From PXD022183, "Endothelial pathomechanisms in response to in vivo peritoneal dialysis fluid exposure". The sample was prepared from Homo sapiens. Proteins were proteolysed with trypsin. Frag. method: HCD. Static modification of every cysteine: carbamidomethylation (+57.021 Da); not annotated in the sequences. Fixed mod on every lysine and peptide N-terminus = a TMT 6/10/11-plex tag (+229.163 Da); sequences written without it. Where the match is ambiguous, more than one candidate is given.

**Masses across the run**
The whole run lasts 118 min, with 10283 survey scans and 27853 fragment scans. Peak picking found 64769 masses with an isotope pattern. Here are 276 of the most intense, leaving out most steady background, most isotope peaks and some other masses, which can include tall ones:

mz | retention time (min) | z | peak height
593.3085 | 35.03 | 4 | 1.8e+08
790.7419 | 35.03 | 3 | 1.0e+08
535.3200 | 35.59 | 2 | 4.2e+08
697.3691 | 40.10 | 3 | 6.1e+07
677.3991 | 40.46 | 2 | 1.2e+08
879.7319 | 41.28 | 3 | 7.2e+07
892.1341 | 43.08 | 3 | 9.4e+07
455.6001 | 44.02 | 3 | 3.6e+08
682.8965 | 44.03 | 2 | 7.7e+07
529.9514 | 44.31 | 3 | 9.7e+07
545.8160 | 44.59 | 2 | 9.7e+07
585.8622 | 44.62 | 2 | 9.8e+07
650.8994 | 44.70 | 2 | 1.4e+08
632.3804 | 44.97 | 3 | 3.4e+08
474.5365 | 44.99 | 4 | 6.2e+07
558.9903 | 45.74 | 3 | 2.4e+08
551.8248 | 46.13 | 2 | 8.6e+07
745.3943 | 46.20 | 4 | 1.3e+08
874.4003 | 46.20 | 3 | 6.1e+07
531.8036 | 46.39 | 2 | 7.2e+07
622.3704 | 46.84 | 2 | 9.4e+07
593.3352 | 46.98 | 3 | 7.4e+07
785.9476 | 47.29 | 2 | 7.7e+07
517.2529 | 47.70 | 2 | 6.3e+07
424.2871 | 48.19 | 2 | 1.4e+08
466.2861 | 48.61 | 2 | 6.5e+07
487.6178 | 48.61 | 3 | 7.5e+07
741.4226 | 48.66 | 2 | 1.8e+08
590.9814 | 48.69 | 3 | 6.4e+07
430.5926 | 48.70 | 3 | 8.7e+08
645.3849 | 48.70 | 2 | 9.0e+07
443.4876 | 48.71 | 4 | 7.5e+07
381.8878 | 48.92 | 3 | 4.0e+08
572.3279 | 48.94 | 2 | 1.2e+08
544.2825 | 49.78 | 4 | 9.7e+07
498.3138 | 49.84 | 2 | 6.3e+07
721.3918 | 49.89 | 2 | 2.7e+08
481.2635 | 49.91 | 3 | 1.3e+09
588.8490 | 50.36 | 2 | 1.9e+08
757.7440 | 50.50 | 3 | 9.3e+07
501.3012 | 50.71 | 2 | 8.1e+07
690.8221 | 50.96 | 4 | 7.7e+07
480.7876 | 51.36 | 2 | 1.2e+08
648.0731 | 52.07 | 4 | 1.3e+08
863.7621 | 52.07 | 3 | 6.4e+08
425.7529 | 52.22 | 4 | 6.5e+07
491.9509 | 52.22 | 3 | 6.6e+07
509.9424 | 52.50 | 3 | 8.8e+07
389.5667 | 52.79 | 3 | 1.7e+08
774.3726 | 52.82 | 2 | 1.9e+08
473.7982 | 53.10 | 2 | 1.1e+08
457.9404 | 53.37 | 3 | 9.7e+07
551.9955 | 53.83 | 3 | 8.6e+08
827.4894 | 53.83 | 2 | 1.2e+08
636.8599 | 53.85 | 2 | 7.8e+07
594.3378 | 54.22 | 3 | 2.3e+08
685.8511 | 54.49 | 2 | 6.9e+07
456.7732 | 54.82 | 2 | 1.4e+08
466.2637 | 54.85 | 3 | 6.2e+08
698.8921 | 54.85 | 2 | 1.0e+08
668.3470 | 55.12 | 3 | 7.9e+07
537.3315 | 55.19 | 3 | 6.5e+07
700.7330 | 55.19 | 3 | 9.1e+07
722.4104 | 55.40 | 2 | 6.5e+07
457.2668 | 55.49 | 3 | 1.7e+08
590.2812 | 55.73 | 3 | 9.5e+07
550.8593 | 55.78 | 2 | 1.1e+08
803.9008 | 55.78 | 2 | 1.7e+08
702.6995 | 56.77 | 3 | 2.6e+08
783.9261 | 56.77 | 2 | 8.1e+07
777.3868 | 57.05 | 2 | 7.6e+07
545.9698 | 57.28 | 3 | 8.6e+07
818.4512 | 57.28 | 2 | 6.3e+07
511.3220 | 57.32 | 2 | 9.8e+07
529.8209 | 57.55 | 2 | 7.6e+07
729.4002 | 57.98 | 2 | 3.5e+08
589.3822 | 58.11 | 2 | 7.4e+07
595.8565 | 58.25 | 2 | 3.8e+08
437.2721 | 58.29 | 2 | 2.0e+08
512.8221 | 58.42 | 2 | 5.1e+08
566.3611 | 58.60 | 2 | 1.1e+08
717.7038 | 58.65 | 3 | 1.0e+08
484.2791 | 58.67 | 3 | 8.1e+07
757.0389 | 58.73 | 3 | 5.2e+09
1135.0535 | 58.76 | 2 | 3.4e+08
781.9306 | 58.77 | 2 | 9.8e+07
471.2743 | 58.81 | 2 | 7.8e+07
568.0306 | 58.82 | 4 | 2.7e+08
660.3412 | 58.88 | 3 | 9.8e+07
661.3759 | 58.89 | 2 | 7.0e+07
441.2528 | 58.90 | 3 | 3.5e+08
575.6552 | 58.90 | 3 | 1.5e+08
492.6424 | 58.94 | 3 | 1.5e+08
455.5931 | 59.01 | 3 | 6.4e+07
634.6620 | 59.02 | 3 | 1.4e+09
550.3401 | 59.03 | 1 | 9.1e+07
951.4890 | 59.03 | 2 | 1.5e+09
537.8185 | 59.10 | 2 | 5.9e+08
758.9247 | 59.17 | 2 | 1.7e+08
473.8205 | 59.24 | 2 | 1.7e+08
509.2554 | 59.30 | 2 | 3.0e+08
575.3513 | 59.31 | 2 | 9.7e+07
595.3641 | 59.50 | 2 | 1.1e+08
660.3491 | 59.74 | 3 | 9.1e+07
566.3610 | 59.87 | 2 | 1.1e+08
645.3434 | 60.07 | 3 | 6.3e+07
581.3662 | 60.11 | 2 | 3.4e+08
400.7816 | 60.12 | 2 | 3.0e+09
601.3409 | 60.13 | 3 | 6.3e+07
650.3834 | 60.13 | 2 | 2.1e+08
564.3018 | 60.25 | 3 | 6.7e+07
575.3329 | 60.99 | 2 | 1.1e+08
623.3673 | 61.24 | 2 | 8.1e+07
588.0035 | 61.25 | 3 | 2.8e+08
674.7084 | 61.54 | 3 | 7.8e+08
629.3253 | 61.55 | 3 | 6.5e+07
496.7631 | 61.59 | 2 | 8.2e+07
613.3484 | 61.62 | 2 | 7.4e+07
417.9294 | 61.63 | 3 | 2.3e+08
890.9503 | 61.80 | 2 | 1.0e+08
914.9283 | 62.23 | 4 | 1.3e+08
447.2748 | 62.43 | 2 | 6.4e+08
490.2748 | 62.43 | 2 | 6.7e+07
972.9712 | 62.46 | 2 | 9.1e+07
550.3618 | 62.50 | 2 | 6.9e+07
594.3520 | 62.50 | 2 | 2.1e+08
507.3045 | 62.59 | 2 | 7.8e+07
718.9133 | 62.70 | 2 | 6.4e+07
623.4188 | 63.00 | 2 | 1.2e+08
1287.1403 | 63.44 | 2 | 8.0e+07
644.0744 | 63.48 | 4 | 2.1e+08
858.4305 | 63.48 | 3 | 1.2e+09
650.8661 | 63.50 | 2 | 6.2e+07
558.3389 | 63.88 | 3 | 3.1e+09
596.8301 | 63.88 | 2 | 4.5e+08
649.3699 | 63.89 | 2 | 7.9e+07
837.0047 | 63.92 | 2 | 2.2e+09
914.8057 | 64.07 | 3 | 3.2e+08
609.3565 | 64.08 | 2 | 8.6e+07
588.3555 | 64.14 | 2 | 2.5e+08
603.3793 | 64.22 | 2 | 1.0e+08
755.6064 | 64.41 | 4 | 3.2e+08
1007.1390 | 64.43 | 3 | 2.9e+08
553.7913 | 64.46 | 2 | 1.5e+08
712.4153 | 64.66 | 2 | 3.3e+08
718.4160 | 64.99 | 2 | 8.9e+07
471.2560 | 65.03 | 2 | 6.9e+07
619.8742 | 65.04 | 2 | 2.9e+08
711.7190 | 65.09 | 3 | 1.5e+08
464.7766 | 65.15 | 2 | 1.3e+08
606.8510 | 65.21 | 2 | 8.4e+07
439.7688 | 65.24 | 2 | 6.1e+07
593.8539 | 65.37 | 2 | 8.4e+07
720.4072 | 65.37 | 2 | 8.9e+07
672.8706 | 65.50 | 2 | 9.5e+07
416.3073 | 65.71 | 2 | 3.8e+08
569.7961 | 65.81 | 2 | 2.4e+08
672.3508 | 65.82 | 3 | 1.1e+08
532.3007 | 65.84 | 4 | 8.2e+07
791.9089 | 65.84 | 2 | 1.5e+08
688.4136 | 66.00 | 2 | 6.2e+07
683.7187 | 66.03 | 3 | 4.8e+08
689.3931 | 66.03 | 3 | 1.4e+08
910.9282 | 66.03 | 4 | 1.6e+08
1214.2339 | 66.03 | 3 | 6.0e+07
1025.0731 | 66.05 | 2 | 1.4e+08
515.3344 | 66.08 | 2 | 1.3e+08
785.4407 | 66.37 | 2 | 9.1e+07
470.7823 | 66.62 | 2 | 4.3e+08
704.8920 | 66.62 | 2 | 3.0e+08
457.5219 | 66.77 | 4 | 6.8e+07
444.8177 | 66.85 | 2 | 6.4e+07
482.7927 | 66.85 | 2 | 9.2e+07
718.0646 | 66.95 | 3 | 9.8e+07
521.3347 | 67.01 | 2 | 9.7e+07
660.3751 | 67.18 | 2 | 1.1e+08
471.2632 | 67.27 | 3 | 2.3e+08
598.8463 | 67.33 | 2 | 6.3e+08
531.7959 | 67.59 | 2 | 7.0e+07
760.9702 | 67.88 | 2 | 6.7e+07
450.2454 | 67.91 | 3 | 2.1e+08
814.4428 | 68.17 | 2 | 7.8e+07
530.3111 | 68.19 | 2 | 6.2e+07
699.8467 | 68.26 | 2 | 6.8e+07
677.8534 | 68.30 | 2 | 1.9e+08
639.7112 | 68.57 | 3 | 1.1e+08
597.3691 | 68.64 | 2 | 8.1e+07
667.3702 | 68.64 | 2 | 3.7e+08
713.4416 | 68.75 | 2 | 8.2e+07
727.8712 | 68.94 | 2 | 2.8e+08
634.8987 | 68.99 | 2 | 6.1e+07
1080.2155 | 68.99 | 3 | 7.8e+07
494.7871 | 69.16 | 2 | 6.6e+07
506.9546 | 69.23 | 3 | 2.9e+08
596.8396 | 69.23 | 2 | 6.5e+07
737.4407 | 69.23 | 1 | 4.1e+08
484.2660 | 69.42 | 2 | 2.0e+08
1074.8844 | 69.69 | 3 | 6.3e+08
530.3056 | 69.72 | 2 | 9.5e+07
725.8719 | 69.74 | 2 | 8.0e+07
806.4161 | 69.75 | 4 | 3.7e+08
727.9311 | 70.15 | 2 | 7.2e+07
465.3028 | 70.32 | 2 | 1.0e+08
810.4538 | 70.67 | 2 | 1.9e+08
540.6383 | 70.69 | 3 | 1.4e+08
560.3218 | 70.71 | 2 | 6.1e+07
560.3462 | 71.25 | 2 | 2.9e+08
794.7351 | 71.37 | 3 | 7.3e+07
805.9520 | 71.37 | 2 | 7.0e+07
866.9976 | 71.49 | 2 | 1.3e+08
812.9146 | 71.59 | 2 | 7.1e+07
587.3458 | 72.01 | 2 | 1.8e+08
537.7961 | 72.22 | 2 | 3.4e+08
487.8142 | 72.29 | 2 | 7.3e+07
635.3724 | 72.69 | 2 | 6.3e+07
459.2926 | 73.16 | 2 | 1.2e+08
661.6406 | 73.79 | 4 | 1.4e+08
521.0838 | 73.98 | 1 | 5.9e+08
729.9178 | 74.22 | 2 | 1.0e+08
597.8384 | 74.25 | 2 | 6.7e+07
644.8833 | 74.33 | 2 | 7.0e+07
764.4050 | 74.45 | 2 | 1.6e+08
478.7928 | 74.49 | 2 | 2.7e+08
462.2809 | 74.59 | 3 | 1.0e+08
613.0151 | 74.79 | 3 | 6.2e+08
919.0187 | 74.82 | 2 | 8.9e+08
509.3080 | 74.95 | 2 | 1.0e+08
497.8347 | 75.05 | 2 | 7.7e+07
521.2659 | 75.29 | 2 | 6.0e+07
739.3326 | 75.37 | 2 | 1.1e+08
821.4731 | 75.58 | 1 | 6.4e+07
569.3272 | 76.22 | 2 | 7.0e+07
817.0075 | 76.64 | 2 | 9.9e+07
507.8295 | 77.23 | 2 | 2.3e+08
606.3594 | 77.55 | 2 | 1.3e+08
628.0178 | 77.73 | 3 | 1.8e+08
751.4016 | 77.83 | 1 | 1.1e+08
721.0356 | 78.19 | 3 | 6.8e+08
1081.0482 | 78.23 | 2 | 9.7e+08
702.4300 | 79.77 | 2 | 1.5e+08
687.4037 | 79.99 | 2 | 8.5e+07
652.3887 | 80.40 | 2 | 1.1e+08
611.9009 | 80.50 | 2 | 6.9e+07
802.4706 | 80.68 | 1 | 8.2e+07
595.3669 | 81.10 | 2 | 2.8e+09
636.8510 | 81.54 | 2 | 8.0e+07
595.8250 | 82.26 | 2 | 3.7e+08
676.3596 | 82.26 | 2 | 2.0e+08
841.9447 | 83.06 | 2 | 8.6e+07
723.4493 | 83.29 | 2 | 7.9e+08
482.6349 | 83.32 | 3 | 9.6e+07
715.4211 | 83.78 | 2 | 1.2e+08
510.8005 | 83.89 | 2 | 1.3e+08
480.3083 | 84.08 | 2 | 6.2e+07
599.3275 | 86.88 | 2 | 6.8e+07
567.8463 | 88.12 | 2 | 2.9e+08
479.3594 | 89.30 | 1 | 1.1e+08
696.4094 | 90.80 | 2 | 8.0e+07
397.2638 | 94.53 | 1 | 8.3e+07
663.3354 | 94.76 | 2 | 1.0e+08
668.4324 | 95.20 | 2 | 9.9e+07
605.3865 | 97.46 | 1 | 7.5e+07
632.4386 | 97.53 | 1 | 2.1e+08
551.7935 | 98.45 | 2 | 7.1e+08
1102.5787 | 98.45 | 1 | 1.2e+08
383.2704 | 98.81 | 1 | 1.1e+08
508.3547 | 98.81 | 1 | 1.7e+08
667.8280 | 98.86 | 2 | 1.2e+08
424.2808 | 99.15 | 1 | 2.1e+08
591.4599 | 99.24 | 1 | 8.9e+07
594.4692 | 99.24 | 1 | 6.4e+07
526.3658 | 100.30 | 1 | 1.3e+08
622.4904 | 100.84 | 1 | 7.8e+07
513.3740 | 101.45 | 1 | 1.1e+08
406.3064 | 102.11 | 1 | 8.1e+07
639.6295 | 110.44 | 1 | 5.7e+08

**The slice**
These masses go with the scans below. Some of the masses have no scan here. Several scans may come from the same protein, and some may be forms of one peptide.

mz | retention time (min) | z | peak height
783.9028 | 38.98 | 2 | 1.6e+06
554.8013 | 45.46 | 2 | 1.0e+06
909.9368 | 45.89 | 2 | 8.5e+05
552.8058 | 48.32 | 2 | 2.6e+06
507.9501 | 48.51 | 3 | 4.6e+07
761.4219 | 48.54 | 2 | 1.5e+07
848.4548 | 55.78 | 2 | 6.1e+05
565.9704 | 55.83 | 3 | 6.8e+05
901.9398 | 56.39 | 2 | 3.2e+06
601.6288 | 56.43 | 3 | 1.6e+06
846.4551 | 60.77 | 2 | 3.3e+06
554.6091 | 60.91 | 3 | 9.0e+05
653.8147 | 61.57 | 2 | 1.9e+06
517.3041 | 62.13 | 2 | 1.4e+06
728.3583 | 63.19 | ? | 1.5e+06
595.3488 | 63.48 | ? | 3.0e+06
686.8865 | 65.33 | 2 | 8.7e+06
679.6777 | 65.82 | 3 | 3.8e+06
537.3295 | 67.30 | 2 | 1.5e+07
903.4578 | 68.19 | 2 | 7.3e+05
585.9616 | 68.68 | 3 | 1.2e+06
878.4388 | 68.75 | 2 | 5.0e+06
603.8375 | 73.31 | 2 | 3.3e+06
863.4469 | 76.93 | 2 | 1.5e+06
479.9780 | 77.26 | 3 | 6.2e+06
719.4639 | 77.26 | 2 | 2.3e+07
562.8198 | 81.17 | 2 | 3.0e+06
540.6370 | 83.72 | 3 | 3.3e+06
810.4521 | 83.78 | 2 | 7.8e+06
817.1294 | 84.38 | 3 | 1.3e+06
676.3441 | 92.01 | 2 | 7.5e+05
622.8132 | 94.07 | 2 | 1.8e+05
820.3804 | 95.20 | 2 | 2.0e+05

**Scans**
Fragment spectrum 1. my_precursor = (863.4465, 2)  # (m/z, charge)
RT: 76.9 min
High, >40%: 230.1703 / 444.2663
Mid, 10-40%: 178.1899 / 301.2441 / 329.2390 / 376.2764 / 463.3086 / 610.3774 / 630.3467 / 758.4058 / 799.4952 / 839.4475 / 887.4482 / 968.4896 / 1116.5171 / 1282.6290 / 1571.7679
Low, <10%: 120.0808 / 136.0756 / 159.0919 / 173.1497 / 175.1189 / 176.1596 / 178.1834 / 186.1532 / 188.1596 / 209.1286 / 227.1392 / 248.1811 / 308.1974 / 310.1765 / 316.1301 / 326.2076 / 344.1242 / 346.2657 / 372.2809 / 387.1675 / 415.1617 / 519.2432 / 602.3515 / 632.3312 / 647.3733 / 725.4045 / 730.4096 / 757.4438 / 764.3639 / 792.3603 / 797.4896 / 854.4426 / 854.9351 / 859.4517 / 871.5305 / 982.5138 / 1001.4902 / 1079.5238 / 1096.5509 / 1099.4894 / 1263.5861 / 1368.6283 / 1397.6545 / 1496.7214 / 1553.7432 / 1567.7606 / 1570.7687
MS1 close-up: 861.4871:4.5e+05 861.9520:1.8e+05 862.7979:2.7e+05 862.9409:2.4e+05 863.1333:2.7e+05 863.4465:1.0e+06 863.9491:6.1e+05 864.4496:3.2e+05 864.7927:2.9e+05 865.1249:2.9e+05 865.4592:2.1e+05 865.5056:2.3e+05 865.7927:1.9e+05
First choice: VDWQENDFSK
Estimated probability: 99%
Alternatives: none
Peaks accounted for:
120.08 imm F
159.09 imm W
230.17 tag ion
301.24 a1
329.24 b1
376.28 y1
444.27 b2
463.31 y2
602.35 a3
610.38 y3
630.35 b3
725.40 y4
730.41 a4
758.41 b4
839.45 y5
854.44 parent-18^2
854.94 parent-17^2
859.45 a5
887.45 b5
968.49 y6
1001.49 b6
1079.52 y7-17
1096.55 y7
1099.49 b7-17
1116.52 b7
1263.59 b8
1282.63 y8
1397.65 y9

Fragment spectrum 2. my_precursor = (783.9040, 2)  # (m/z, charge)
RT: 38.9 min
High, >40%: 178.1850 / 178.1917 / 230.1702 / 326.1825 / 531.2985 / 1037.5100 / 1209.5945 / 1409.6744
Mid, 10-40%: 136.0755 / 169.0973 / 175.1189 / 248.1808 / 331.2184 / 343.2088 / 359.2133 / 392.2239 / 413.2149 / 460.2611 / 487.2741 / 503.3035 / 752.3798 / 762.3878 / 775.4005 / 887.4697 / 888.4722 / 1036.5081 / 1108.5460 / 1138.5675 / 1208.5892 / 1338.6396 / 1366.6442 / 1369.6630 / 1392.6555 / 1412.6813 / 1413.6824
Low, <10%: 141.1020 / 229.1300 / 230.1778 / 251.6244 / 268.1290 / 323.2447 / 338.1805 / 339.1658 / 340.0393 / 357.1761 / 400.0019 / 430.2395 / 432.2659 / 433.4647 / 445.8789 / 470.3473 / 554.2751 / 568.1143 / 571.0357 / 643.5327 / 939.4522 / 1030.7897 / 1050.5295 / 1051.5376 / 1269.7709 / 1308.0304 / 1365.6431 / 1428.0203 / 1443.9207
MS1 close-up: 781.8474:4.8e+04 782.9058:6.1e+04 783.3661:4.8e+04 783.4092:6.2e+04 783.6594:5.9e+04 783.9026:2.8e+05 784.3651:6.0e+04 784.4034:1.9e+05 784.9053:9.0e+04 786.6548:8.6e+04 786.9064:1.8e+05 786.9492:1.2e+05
First choice: ETAPTSAYSSPAR
Estimated probability: 99%
Alternatives: none
Peaks accounted for:
136.08 imm Y
175.12 y1
229.13 y2-17
230.17 tag ion
326.18 y3-17
331.22 a1
343.21 y3
357.18 APTS internal
359.21 b1
413.21 y4-17
430.24 y4
432.27 a2
460.26 b2
503.30 a3
531.30 b3
554.28 y11^2
887.47 b7
939.45 y9
1036.51 y10
1050.53 b8
1051.54 b8 isotope
1208.59 y12

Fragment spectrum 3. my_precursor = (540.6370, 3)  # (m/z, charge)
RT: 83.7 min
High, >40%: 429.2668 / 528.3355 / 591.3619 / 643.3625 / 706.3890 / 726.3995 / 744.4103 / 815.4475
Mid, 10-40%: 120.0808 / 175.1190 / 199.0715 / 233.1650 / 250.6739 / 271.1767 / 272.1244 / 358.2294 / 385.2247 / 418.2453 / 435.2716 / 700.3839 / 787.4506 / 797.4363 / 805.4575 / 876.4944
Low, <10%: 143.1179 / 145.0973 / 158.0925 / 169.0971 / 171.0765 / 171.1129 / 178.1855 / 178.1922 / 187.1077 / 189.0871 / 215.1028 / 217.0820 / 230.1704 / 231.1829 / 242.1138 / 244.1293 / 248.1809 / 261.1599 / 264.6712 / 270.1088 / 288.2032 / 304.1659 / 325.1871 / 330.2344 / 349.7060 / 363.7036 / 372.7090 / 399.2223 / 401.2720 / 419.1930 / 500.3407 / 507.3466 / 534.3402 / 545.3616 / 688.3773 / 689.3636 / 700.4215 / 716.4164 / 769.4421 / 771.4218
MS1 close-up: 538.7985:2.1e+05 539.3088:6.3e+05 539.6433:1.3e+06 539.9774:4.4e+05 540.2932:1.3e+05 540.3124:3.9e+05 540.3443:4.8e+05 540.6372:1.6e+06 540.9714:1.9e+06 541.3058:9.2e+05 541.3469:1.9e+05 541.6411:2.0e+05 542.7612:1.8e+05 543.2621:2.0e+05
First choice: QAVDTAVDGVFIR
Estimated probability: 99%
Alternatives: none
Peaks accounted for:
120.08 imm F
143.12 AV-28 internal
158.09 y1-17
171.11 AV internal
175.12 y1
187.11 VD-28 internal
189.09 DT-28 internal
199.07 DT-18 internal
215.10 VD internal
217.08 DT internal
230.17 tag ion
233.17 FI-28 internal
261.16 FI internal
271.18 y2-17
272.12 VDG internal
288.20 y2
304.17 GVF internal
330.23 a1
358.23 b1
401.27 a2
418.25 y3-17
419.19 DGVF internal
429.27 b2
435.27 y3
500.34 a3
528.34 b3
534.34 y4
591.36 y5
643.36 b4
688.38 y6-18
689.36 y6-17
706.39 y6
716.42 a5
726.40 b5-18
744.41 b5
787.45 y7-18
797.44 b6-18
805.46 y7
815.45 b6
876.49 y8

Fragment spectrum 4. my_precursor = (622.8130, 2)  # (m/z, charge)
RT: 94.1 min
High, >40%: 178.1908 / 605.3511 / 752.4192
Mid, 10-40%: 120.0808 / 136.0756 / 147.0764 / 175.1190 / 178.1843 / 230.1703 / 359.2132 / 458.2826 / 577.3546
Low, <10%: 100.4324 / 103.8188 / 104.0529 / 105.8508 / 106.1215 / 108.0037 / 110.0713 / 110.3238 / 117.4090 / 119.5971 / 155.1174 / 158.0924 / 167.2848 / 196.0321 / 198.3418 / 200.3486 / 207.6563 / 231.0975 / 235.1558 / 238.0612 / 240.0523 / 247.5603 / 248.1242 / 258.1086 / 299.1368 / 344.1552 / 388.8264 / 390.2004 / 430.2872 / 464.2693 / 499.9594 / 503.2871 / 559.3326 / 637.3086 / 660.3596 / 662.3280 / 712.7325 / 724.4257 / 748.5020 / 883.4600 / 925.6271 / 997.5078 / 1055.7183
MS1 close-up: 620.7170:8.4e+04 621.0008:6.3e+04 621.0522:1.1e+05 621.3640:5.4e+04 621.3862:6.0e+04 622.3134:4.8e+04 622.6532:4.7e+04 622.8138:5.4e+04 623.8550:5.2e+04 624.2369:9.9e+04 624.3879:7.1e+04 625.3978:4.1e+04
First choice: EVFFMNTQ
Estimated probability: 99%
Alternatives: none
Peaks accounted for:
104.05 imm M
120.08 imm F
147.08 y1
230.17 tag ion
231.10 y2-17
248.12 y2
344.16 y3-18
359.21 b1
430.29 a2
458.28 b2
577.35 a3
605.35 b3
724.43 a4
752.42 b4
883.46 b5
997.51 b6

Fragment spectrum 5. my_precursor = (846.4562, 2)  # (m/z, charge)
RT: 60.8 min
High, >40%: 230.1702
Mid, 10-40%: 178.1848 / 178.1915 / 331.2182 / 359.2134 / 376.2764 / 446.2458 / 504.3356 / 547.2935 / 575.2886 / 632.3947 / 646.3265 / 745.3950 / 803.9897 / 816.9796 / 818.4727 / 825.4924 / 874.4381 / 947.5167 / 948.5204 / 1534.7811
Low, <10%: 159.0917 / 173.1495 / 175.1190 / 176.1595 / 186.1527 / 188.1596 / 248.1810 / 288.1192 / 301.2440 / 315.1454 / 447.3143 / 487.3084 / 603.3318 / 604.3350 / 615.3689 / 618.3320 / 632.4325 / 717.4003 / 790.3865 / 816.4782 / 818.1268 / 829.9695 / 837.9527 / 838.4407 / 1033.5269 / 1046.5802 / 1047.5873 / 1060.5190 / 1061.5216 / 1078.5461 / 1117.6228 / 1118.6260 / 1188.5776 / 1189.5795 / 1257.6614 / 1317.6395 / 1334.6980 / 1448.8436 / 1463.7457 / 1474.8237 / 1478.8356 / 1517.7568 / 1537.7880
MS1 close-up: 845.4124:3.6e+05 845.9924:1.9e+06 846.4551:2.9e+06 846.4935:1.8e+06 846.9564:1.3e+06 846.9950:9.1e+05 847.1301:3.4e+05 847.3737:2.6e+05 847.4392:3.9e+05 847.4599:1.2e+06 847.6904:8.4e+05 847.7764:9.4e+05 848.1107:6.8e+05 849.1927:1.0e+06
First choice: ESEAVEWQQK
Estimated probability: 99%
Alternatives: none
Peaks accounted for:
159.09 imm W
230.17 tag ion
288.12 SEA internal
315.15 WQ internal
331.22 a1
359.21 b1
376.28 y1
446.25 b2
487.31 y2-17
504.34 y2
547.29 a3
575.29 b3
615.37 y3-17
618.33 a4
632.39 y3
646.33 b4
717.40 a5
745.40 b5
818.47 y4
874.44 b6
947.52 y5
948.52 y5 isotope
1046.58 y6
1060.52 b7
1117.62 y7
1188.58 b8

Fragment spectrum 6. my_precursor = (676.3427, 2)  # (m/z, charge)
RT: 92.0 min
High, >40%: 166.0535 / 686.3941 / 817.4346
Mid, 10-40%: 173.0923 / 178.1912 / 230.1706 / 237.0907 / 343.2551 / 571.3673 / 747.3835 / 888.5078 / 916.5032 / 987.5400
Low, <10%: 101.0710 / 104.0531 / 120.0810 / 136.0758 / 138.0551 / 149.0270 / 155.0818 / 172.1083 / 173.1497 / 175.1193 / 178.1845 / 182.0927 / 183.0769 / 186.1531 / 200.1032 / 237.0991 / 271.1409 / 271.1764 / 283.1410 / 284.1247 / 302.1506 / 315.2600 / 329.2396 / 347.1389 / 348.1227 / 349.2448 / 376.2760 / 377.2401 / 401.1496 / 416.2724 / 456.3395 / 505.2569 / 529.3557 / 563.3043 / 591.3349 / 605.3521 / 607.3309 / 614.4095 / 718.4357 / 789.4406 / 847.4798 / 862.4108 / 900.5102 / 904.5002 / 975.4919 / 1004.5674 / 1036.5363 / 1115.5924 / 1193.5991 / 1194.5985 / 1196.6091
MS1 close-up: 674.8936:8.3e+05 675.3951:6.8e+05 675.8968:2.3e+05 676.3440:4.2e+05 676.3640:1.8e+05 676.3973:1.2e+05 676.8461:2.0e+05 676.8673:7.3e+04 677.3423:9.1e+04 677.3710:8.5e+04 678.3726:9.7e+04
First choice: LIDDMVAQAM(ox)
Estimated probability: 99%
Alternatives: none
Peaks accounted for:
101.07 imm Q
104.05 imm M
166.05 y1
172.11 AQ-28 internal
173.09 y2-64
200.10 AQ internal
230.17 tag ion
237.09 y2
271.14 AQA internal
315.26 a1
343.26 b1
347.14 y3-18
348.12 y3-17
456.34 b2
571.37 b3
686.39 b4
789.44 a5
817.43 b5
888.51 a6
916.50 b6
987.54 b7
1115.59 b8

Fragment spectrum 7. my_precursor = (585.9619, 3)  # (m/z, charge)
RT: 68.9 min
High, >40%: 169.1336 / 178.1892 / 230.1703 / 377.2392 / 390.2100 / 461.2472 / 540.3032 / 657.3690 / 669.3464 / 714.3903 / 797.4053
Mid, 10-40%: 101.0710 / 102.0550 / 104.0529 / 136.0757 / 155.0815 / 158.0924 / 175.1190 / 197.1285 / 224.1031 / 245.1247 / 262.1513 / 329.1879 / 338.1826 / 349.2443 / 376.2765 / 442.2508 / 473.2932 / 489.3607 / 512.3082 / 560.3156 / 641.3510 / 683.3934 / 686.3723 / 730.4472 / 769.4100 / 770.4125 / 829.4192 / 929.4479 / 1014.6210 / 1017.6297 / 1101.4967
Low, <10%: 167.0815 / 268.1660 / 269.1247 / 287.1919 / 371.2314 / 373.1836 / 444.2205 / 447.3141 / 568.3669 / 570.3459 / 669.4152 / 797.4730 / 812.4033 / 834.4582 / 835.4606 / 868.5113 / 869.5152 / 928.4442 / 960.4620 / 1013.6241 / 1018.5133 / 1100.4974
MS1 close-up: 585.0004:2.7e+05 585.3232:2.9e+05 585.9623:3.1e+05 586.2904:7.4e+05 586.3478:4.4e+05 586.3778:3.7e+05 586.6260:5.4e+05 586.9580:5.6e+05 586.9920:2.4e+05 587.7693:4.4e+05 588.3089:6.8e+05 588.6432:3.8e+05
First choice: FYEQMNGPVAGASR
Estimated probability: 99%
Alternatives: none
Peaks accounted for:
101.07 imm Q
102.06 imm E
104.05 imm M
136.08 imm Y
155.08 GP internal
158.09 y1-17
169.13 PV-28 internal
175.12 y1
197.13 PV internal
230.17 tag ion
245.12 y2-17
262.15 y2
268.17 PVA internal
269.12 NGP internal
329.19 y7^2
349.24 a1
373.18 y4-17
377.24 b1
390.21 y4
444.22 y5-17
461.25 y5
512.31 a2
540.30 b2
560.32 y6
641.35 a3
657.37 y7
669.35 b3
714.39 y8
769.41 a4
770.41 a4 isotope
797.41 b4
928.44 b5

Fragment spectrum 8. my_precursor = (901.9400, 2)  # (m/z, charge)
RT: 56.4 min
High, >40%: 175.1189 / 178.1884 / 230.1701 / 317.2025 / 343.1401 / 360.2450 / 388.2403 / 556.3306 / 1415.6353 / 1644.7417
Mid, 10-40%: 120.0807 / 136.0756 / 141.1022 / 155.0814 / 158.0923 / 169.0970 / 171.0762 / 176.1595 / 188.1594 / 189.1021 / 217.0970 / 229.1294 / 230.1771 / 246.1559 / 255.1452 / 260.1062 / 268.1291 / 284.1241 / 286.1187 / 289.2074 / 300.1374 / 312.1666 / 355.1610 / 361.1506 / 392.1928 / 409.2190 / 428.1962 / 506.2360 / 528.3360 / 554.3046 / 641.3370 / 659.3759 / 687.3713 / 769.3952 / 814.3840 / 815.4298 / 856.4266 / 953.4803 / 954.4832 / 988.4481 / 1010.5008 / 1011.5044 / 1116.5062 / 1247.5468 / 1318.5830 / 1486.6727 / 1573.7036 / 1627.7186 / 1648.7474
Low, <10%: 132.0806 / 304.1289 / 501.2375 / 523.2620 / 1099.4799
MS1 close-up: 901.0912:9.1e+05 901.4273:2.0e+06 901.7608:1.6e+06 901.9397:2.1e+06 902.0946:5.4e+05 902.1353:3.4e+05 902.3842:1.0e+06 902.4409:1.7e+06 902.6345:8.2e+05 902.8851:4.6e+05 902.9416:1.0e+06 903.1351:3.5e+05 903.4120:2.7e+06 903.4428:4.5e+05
First choice: SAPAMQSSGSFNYAR
Estimated probability: 99%
Alternatives: none
Peaks accounted for:
120.08 imm F
136.08 imm Y
141.10 AP-28 internal
158.09 y1-17
169.10 AP internal
175.12 y1
229.13 y2-17
230.17 tag ion
246.16 y2
260.11 MQ internal
289.21 a1
300.14 PAM internal
317.20 b1
360.25 a2
388.24 b2
392.19 y3-17
409.22 y3
428.20 PAMQ internal
506.24 y4-17
523.26 y4
528.34 a4
556.33 b4
659.38 a5
687.37 b5
814.38 y7
815.43 b6
988.45 y9
1099.48 y10-17
1116.51 y10
1247.55 y11
1318.58 y12
1415.64 y13
1486.67 y14

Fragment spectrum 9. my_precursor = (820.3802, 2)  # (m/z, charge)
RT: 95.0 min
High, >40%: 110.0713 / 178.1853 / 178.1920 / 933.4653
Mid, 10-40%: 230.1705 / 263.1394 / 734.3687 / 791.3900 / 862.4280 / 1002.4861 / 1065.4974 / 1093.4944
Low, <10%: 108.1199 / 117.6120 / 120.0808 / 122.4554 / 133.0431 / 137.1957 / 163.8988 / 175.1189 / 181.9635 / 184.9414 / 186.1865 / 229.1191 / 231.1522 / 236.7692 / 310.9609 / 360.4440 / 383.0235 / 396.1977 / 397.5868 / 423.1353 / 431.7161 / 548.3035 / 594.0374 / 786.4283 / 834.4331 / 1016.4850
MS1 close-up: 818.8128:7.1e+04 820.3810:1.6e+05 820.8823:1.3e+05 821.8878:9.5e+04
First choice: FGNADGAACHFPF
Estimated probability: 99%
Alternatives: none
Peaks accounted for:
110.07 imm H
120.08 imm F
133.04 imm C(cam)
230.17 tag ion
263.14 y2
548.30 b3
734.37 b5
791.39 b6
834.43 a7
862.43 b7
933.47 b8
1065.50 a9
1093.49 b9

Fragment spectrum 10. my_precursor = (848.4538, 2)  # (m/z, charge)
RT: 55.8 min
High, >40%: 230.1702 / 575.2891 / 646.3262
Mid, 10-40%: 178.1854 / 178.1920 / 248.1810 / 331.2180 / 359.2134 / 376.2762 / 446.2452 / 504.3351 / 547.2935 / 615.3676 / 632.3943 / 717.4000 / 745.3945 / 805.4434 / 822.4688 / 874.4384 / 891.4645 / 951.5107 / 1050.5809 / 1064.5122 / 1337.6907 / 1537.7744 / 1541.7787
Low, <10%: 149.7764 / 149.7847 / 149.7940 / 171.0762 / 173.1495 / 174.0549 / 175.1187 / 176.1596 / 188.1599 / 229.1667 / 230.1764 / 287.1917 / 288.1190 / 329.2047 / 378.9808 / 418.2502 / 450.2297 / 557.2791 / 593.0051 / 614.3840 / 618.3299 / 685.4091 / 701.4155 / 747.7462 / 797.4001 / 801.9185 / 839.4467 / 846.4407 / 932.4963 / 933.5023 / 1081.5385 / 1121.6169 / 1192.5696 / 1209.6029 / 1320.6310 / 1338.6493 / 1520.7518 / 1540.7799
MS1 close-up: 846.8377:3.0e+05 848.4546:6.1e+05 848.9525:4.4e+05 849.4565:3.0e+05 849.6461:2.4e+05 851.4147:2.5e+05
Relative to scan 5, this peptide measures about 4.00 Da heavier. The peaks in common include that scan's b2, b3, b4, b5, b6, y1, y2 and y3. Shifted by that mass: that scan's b7 to 1064.51, b8 to 1192.57, y4 to 822.47, y5 to 951.51, y6 to 1050.58.
First choice: ESEAVEW(kyn)QQK
Estimated probability: 90%
Alternatives: none
Peaks accounted for:
230.17 tag ion
288.12 SEA internal
331.22 a1
359.21 b1
376.28 y1
418.25 a2
446.25 b2
504.34 y2
547.29 a3
557.28 b3-18
575.29 b3
614.38 y3-18
615.37 y3-17
618.33 a4
632.39 y3
646.33 b4
717.40 a5
745.39 b5
805.44 y4-17
822.47 y4
839.45 parent-18^2
846.44 a6
874.44 b6
933.50 y5-18
951.51 y5
1050.58 y6
1064.51 b7
1121.62 y7
1192.57 b8
1320.63 b9
1337.69 y9

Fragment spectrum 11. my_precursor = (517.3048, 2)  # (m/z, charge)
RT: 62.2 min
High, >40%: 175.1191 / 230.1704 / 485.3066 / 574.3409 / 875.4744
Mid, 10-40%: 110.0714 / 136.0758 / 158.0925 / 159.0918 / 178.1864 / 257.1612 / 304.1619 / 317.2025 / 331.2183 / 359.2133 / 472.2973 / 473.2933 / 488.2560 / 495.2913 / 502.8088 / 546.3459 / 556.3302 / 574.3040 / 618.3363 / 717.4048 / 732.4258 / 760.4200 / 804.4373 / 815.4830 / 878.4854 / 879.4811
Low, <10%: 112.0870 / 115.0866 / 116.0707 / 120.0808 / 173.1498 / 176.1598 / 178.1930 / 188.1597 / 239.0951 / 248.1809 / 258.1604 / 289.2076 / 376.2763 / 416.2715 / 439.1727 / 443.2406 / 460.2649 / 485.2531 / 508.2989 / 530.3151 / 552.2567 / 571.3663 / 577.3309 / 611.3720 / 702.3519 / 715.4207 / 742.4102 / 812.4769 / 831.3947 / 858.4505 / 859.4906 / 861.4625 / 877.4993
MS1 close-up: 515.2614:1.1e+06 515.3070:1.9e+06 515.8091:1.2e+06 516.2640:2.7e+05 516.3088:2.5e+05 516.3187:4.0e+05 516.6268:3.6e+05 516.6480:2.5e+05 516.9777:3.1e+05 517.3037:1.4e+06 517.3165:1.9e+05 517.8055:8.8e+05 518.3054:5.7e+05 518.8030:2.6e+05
First choice: SVGTWVR
Estimated probability: 98%
Alternatives: none
Peaks accounted for:
112.09 imm R-17
158.09 y1-17
159.09 imm W
175.12 y1
230.17 tag ion
257.16 y2-17
289.21 a1
317.20 b1
416.27 b2
443.24 y3-17
460.26 y3
473.29 b3
508.30 parent-18^2
546.35 a4
556.33 b4-18
574.34 b4
618.34 y5
717.40 y6
732.43 a5
742.41 b5-18
760.42 b5
859.49 b6

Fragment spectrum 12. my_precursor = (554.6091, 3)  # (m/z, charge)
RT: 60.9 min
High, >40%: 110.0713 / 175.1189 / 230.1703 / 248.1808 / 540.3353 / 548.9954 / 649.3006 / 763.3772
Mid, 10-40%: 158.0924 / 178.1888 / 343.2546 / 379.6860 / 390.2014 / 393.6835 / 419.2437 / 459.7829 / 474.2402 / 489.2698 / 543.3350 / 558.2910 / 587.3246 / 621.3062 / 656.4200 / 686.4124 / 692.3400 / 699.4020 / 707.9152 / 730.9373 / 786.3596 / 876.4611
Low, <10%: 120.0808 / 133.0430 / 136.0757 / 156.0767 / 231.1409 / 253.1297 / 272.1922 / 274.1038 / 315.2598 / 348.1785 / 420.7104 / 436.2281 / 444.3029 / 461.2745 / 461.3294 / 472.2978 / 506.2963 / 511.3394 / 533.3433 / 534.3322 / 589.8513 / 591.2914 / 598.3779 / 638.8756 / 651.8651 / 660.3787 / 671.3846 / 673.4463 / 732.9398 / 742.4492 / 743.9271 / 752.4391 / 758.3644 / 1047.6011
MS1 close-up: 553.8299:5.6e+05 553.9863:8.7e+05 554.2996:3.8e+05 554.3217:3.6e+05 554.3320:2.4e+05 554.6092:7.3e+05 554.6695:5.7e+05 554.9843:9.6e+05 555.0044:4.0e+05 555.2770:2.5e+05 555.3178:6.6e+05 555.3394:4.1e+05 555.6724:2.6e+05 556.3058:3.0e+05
First choice: CVCHLATGDMLR
Estimated probability: 99%
Alternatives: none
Peaks accounted for:
110.07 imm H
133.04 imm C(cam)
158.09 y1-17
175.12 y1
230.17 tag ion
274.10 TGD internal
390.20 b1
393.68 b4^2
419.24 y3
461.27 a2
489.27 b2
591.29 y5
621.31 a3
649.30 b3
692.34 y6
758.36 a4
763.38 y7
786.36 b4
876.46 y8

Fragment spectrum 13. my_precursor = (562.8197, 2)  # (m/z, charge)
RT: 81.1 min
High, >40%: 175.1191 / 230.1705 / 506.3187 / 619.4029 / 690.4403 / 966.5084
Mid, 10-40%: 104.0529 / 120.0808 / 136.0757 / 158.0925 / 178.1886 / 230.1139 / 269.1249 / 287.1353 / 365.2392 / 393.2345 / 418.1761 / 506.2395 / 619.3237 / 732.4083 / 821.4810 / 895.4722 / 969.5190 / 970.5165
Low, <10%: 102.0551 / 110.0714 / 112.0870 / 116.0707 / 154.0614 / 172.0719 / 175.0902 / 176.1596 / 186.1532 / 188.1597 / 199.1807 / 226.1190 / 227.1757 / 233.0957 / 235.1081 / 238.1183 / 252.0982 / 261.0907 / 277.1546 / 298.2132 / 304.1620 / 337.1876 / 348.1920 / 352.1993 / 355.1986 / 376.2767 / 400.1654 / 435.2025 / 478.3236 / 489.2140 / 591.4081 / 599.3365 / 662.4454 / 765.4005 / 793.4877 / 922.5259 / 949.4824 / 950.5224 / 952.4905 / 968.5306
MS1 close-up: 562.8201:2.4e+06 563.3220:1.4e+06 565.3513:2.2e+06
First choice: YLLAMER
Estimated probability: 99%
Alternatives: none
Peaks accounted for:
102.06 imm E
104.05 imm M
112.09 imm R-17
136.08 imm Y
158.09 y1-17
175.12 y1
199.18 LL-28 internal
227.18 LL internal
230.17 tag ion
233.10 ME-28 internal
261.09 ME internal
287.14 y2-17
298.21 LLA internal
304.16 y2
365.24 a1
393.23 b1
418.18 y3-17
435.20 y3
478.32 a2
489.21 y4-17
506.24 y4
506.32 b2
591.41 a3
619.32 y5
619.40 b3
662.45 a4
690.44 b4
732.41 y6
793.49 a5
821.48 b5
922.53 a6
950.52 b6

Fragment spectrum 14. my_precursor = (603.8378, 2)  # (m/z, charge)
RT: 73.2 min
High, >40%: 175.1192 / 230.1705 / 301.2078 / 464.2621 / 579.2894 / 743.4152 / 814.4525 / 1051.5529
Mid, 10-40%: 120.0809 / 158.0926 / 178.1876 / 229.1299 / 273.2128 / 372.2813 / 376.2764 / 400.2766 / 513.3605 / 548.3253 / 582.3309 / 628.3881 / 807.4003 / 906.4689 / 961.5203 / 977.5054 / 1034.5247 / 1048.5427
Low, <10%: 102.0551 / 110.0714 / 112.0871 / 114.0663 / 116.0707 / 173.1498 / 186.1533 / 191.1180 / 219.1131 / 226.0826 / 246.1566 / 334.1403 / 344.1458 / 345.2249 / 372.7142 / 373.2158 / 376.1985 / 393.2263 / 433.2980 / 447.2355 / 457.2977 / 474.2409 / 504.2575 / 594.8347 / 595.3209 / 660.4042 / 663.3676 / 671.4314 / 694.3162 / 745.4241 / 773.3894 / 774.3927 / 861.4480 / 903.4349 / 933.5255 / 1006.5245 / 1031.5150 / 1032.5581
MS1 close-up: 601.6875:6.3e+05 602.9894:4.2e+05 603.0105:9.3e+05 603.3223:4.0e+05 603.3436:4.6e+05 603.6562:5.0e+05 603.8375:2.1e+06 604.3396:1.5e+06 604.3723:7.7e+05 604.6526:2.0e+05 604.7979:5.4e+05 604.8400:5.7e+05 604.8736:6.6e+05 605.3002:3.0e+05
First choice: AVIDDAFAR
Estimated probability: 99%
Alternatives: none
Peaks accounted for:
112.09 imm R-17
120.08 imm F
158.09 y1-17
175.12 y1
191.12 AF-28 internal
219.11 AF internal
229.13 y2-17
230.17 tag ion
246.16 y2
273.21 a1
301.21 b1
334.14 DAF internal
344.15 IDD internal
372.28 a2
376.20 y3-17
393.23 y3
400.28 b2
447.24 y4-17
464.26 y4
513.36 b3
579.29 y5
594.83 parent-18^2
595.32 parent-17^2
628.39 b4
694.32 y6
743.42 b5
807.40 y7
814.45 b6
906.47 y8
933.53 a7
961.52 b7
1032.56 b8

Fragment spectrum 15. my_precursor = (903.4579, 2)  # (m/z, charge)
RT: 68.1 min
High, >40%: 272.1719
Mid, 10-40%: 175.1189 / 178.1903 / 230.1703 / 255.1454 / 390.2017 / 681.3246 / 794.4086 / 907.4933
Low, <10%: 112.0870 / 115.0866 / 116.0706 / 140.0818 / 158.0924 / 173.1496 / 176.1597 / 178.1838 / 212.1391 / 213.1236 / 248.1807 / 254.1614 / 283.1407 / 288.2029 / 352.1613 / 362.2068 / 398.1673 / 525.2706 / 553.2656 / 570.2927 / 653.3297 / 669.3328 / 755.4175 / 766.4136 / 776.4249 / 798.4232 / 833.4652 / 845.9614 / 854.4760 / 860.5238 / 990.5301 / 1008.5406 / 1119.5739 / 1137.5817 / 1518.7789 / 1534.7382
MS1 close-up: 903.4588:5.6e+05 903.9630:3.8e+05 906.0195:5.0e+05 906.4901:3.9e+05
First choice: CYQILTEPNADPR
Estimated probability: 99%
Alternatives: none
Peaks accounted for:
112.09 imm R-17
158.09 y1-17
175.12 y1
230.17 tag ion
254.16 y2-18
255.15 y2-17
272.17 y2
283.14 PNA internal
362.21 a1
390.20 b1
398.17 PNAD internal
525.27 a2
553.27 b2
653.33 a3
669.33 y6
681.32 b3
766.41 a4
794.41 b4
907.49 b5
990.53 b6-18
1008.54 b6
1119.57 b7-18
1137.58 b7
1534.74 b11

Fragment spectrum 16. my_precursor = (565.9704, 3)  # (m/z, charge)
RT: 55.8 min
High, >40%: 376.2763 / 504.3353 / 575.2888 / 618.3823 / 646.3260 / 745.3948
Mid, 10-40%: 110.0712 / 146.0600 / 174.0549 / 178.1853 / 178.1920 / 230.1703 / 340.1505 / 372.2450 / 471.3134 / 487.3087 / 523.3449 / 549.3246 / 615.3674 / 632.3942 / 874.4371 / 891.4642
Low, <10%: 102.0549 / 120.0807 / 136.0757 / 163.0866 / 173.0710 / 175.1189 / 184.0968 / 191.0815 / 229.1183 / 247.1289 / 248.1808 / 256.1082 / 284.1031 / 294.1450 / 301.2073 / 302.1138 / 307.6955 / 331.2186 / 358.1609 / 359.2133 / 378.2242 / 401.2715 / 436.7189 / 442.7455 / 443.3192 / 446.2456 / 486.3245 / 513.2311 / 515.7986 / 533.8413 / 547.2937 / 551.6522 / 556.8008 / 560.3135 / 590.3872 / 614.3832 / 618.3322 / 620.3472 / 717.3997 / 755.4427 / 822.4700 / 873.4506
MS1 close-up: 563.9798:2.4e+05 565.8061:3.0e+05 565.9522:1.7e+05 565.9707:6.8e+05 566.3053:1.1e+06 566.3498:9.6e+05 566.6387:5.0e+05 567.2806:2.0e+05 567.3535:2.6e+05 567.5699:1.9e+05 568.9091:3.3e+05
Same neutral mass as scan 10, at another charge and at about the same time. Shared peaks include that scan's b3, b4, b5, b6, y1, y2, y3 and y4.
First choice: ESEAVEW(kyn)QQK
Estimated probability: 90%
Alternatives: none
Peaks accounted for:
102.05 imm E
229.12 VE internal
230.17 tag ion
331.22 a1
359.21 b1
376.28 y1
446.25 b2
486.32 y2-18
487.31 y2-17
504.34 y2
547.29 a3
575.29 b3
614.38 y3-18
615.37 y3-17
618.33 a4
632.39 y3
646.33 b4
717.40 a5
745.39 b5
822.47 y4
874.44 b6

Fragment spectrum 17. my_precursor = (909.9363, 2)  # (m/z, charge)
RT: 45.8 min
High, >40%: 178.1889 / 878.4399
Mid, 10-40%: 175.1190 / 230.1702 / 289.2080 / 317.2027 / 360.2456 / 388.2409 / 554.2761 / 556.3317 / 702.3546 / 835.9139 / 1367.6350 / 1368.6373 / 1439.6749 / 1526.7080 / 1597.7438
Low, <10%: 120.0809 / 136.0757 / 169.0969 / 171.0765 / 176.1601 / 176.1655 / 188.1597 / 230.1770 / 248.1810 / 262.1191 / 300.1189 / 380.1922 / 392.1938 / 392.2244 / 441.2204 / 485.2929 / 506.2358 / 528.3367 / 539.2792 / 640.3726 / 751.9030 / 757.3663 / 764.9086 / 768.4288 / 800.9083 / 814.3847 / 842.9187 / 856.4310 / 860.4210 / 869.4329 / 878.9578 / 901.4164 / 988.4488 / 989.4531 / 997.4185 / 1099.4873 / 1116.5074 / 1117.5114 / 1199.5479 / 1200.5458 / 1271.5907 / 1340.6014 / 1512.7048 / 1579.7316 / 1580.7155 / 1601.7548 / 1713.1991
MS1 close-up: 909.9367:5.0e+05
Compared with scan 8, this peptide measures about 15.99 Da heavier. The peaks in common include that scan's b1, b2, b4, y1, y7, y9 and y10.
First choice: SAPAM(ox)QSSGSFNYAR
Estimated probability: 99%
Alternatives: none
Peaks accounted for:
120.08 imm F
136.08 imm Y
175.12 y1
230.17 tag ion
289.21 a1
317.20 b1
360.25 a2
388.24 b2
392.19 y3-17
485.29 b3
506.24 y4-17
528.34 a4
556.33 b4
757.37 y6
814.38 y7
901.42 y8
988.45 y9
989.45 y9 isotope
1099.49 y10-17
1116.51 y10
1117.51 y10 isotope
1199.55 y11-64
1367.64 y13-64

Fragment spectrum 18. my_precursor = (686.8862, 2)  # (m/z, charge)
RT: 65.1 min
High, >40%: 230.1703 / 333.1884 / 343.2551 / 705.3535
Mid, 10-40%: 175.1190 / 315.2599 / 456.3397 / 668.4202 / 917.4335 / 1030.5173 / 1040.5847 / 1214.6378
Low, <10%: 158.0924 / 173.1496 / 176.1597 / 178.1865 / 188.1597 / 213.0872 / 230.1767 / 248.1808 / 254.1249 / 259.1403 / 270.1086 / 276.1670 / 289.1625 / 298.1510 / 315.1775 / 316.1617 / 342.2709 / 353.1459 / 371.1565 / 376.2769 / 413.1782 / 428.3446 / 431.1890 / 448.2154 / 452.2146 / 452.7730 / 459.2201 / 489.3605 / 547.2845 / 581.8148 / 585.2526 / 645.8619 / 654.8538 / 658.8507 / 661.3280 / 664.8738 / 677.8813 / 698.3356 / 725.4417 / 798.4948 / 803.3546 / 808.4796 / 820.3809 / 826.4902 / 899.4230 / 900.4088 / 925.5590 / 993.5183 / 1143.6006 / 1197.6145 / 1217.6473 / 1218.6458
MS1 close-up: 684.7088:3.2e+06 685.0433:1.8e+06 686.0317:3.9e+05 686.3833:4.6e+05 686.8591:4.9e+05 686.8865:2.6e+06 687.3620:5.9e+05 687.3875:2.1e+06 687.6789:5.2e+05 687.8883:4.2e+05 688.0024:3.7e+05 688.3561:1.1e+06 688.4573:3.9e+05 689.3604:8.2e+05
First choice: ILPDGTVDGTR
Estimated probability: 99%
Alternatives: none
Peaks accounted for:
158.09 y1-17
175.12 y1
213.09 PD internal
230.17 tag ion
259.14 y2-17
270.11 PDG internal
276.17 y2
315.18 y3-18
315.26 a1
316.16 y3-17
333.19 y3
343.26 b1
371.16 PDGT internal
428.34 a2
431.19 y4-17
448.22 y4
456.34 b2
459.22 y9^2
547.28 y5
585.25 PDGTVD internal
668.42 b4
677.88 parent-18^2
705.35 y7
725.44 b5
798.49 a6
803.35 y8-17
808.48 b6-18
820.38 y8
826.49 b6
899.42 y9-18
900.41 y9-17
917.43 y9
925.56 b7
1030.52 y10
1040.58 b8

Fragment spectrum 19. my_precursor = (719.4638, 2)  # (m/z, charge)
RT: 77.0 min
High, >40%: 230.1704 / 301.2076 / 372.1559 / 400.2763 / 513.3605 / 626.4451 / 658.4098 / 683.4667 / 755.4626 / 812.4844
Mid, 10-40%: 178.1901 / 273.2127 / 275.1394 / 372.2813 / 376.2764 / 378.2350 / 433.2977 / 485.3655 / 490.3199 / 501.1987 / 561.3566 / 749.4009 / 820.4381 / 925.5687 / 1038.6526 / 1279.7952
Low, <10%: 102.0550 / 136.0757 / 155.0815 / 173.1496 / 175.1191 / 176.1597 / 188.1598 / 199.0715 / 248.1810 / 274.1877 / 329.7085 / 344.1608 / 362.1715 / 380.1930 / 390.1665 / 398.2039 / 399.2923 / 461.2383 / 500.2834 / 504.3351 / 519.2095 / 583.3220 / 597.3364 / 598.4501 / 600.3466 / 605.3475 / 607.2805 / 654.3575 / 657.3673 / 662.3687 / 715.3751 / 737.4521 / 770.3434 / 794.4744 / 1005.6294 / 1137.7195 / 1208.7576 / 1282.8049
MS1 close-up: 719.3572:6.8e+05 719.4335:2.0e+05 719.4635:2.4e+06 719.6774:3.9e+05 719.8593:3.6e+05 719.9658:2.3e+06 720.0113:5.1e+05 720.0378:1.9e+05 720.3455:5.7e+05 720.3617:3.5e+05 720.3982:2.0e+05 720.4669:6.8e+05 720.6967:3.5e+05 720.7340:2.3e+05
First choice: AVLLGPPGAGK
Estimated probability: 99%
Alternatives: none
Peaks accounted for:
155.08 GP internal
230.17 tag ion
273.21 a1
301.21 b1
329.71 y5^2
372.28 a2
376.28 y1
378.24 y6^2
380.19 PPGAG internal
400.28 b2
433.30 y2
485.37 a3
504.34 y3
513.36 b3
561.36 y4
598.45 a4
626.45 b4
658.41 y5
683.47 b5
755.46 y6
812.48 y7
925.57 y8
1005.63 b9
1038.65 y9
1137.72 y10

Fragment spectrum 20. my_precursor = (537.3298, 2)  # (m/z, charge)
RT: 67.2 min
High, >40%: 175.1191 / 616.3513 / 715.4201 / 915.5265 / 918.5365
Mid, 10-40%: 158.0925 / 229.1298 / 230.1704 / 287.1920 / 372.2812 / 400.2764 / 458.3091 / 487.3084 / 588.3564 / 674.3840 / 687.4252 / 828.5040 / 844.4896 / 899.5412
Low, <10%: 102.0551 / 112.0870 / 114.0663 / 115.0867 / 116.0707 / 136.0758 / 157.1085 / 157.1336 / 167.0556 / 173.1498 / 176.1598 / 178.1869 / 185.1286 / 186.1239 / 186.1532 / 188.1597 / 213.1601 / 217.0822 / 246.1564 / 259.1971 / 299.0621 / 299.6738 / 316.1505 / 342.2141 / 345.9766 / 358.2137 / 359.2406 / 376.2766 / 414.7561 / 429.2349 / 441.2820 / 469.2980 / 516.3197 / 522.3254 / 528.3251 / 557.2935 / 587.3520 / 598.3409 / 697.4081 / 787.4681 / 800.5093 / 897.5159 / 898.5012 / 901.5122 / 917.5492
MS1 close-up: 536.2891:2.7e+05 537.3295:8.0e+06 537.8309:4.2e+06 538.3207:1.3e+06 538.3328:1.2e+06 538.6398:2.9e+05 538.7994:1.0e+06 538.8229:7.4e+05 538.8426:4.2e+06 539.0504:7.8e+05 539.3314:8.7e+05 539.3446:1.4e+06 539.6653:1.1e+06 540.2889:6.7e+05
First choice: GISEVLAR
Estimated probability: 99%
Alternatives: none
Peaks accounted for:
102.06 imm E
112.09 imm R-17
157.11 y1-18
157.13 LA-28 internal
158.09 y1-17
175.12 y1
185.13 LA internal
213.16 VL internal
217.08 SE internal
229.13 y2-17
230.17 tag ion
246.16 y2
259.20 a1
287.19 b1
316.15 SEV internal
342.21 y3-17
359.24 y3
372.28 a2
400.28 b2
429.23 ISEV internal
441.28 y4-17
458.31 y4
469.30 b3-18
487.31 b3
528.33 parent-18^2
587.35 y5
588.36 a4
598.34 b4-18
616.35 b4
674.38 y6
687.43 a5
697.41 b5-18
715.42 b5
787.47 y7
800.51 a6
828.50 b6
899.54 b7

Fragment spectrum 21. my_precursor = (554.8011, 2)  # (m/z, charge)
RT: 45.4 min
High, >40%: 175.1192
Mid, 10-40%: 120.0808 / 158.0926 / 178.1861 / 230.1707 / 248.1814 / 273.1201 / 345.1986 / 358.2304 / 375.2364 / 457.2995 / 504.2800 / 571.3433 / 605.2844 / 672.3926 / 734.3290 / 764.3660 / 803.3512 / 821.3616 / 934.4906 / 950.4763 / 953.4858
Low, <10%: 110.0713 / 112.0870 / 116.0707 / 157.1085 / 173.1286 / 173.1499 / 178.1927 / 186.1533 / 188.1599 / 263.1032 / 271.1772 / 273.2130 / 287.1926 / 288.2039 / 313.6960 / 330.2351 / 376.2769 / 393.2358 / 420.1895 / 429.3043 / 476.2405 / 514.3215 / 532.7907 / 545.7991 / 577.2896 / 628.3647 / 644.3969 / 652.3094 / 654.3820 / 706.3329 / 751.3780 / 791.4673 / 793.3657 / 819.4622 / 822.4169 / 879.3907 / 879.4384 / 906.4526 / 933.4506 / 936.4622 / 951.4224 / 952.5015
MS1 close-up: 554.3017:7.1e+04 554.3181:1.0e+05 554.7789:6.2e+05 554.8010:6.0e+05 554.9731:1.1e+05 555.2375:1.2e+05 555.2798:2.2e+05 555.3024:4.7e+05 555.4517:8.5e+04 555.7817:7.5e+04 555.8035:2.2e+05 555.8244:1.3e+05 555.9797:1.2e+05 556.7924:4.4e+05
First choice: GAVGGTFDR
Estimated probability: 99%
Alternatives: none
Peaks accounted for:
112.09 imm R-17
120.08 imm F
157.11 y1-18
158.09 y1-17
175.12 y1
230.17 tag ion
263.10 FD internal
273.12 y2-17
287.19 b1
330.24 a2
358.23 b2
420.19 y3-17
429.30 a3
457.30 b3
514.32 b4
545.80 parent-18^2
571.34 b5
644.40 a6
652.31 y6
654.38 b6-18
672.39 b6
751.38 y7
791.47 a7
819.46 b7
822.42 y8
934.49 b8

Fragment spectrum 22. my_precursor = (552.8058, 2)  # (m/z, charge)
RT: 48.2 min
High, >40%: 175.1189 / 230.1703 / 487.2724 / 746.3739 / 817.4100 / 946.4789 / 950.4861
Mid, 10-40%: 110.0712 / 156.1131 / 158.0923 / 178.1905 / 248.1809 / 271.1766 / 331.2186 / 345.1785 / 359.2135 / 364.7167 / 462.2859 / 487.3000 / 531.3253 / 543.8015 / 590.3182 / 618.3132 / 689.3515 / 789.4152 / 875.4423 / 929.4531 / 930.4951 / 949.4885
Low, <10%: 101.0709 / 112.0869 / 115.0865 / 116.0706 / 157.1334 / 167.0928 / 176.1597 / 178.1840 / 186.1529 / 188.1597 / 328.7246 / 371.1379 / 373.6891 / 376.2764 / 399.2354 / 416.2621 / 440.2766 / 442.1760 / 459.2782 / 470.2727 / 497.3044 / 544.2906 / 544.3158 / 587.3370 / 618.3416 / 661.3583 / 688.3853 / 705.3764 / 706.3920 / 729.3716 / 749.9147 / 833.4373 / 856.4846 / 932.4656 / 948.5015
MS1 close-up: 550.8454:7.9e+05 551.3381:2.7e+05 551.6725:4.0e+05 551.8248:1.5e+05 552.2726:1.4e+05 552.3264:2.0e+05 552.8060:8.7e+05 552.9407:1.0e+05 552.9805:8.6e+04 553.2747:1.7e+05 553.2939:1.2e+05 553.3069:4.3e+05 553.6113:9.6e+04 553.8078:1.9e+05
First choice: EQMAGALR
Estimated probability: 99%
Alternatives: none
Peaks accounted for:
101.07 imm Q
112.09 imm R-17
158.09 y1-17
175.12 y1
230.17 tag ion
271.18 y2-17
331.22 a1
359.21 b1
399.24 y4-17
416.26 y4
459.28 a2
470.27 y5-17
487.27 b2
487.30 y5
543.80 parent-18^2
544.29 parent-17^2
590.32 a3
618.31 b3
618.34 y6
661.36 a4
689.35 b4
729.37 y7-17
746.37 b5
789.42 a6
817.41 b6
930.50 b7

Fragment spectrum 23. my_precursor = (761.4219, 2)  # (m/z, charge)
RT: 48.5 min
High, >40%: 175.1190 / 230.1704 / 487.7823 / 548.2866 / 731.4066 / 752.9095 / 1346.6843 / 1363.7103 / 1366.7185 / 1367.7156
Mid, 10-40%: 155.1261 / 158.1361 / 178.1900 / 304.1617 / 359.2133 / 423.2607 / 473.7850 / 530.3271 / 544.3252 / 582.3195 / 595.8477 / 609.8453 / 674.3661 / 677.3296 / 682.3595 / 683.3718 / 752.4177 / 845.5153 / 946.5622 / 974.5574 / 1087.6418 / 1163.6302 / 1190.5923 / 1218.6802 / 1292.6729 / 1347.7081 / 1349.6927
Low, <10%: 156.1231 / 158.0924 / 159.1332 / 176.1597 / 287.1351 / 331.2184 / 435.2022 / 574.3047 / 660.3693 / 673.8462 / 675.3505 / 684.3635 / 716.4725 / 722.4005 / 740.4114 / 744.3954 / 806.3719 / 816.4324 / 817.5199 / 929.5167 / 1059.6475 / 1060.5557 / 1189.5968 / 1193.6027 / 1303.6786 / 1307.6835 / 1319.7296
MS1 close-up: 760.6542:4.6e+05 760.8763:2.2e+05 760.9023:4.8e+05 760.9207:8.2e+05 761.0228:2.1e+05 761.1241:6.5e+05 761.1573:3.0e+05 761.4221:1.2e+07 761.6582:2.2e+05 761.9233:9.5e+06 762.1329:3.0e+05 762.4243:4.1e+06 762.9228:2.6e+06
First choice: EKEELMER
Estimated probability: 99%
Alternatives: none
Peaks accounted for:
158.09 y1-17
175.12 y1
230.17 tag ion
287.14 y2-17
304.16 y2
331.22 a1
359.21 b1
435.20 y3
487.78 b4^2
544.33 b5^2
548.29 y4
582.32 y7^2
609.85 b6^2
674.37 b7^2
677.33 y5
716.47 b2
752.42 parent-18^2
752.91 parent-17^2
806.37 y6
817.52 a3
845.52 b3
946.56 a4
974.56 b4
1059.65 a5
1087.64 b5
1163.63 y7
1218.68 b6

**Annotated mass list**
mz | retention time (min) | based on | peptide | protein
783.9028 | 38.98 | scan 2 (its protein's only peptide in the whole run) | ETAPTSAYSSPAR | HSPA12A (rests on one peptide)
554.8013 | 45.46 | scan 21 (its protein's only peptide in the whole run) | GAVGGTFDR | COASY (rests on one peptide)
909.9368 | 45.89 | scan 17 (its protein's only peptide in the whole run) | SAPAM(ox)QSSGSFNYAR | PALLD (rests on one peptide)
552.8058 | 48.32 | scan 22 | EQMAGALR | KANK2
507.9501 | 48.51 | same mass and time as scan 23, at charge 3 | EKEELMER | MSN (or a close relative)
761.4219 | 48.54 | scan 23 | EKEELMER | MSN (or a close relative)
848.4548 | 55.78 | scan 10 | ESEAVEW(kyn)QQK | MSN
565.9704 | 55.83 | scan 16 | ESEAVEW(kyn)QQK | MSN
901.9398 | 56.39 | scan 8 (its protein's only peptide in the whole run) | SAPAMQSSGSFNYAR | PALLD (rests on one peptide)
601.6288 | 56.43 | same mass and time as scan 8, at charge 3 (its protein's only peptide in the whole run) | SAPAMQSSGSFNYAR | PALLD (rests on one peptide)
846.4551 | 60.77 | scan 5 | ESEAVEWQQK | MSN
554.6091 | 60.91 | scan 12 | CVCHLATGDMLR | AK2
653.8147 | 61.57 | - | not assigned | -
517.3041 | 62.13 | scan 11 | SVGTWVR | KANK2
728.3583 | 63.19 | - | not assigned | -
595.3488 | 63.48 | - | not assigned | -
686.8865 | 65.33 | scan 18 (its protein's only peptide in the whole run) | ILPDGTVDGTR | FGF1 (rests on one peptide)
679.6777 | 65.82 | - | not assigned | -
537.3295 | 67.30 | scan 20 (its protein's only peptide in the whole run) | GISEVLAR | MFN2 (rests on one peptide)
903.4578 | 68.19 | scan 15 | CYQILTEPNADPR | IPO7
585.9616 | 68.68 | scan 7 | FYEQMNGPVAGASR | EEF1D
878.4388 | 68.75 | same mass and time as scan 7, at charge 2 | FYEQMNGPVAGASR | EEF1D
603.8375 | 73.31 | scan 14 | AVIDDAFAR | MMP9
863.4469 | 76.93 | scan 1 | VDWQENDFSK | ACACA
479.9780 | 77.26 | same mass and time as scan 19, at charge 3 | AVLLGPPGAGK | AK2
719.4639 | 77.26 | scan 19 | AVLLGPPGAGK | AK2
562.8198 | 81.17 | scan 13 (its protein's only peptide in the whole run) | YLLAMER | SART3 (rests on one peptide)
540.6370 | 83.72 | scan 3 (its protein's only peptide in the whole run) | QAVDTAVDGVFIR | ITIH1 (rests on one peptide)
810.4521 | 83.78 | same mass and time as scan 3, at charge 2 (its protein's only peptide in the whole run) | QAVDTAVDGVFIR | ITIH1 (rests on one peptide)
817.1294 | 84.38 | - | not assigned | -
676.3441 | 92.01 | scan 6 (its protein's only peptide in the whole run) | LIDDMVAQAM(ox) | IDH1 (rests on one peptide)
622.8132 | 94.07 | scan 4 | EVFFMNTQ | ACACA
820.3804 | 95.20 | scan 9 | FGNADGAACHFPF | MMP9

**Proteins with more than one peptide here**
- Scans 1 and 4: 2 peptides of Acetyl-CoA carboxylase 1 (ACACA, Q13085). These scans cover residues 267-276 and 959-966 of its 2346 residues.
- Scans 5, 10, 16 and 23: 2 peptides of Moesin (MSN, P26038). These scans cover residues 343-350 and 439-448 of its 577 residues. 1 of the peptides could also come from a close relative.
- Scans 9 and 14: 2 peptides of Matrix metalloproteinase-9 (MMP9, P14780). These scans cover residues 135-143 and 222-234 of its 707 residues.
- Scans 11 and 22: 2 peptides of KN motif and ankyrin repeat domain-containing protein 2 (KANK2, Q63ZY3). These scans cover residues 190-197 and 266-272 of its 851 residues.
- Scans 12 and 19: 2 peptides of Adenylate kinase 2, mitochondrial (AK2, P54819). These scans cover residues 18-28 and 40-51 of its 239 residues.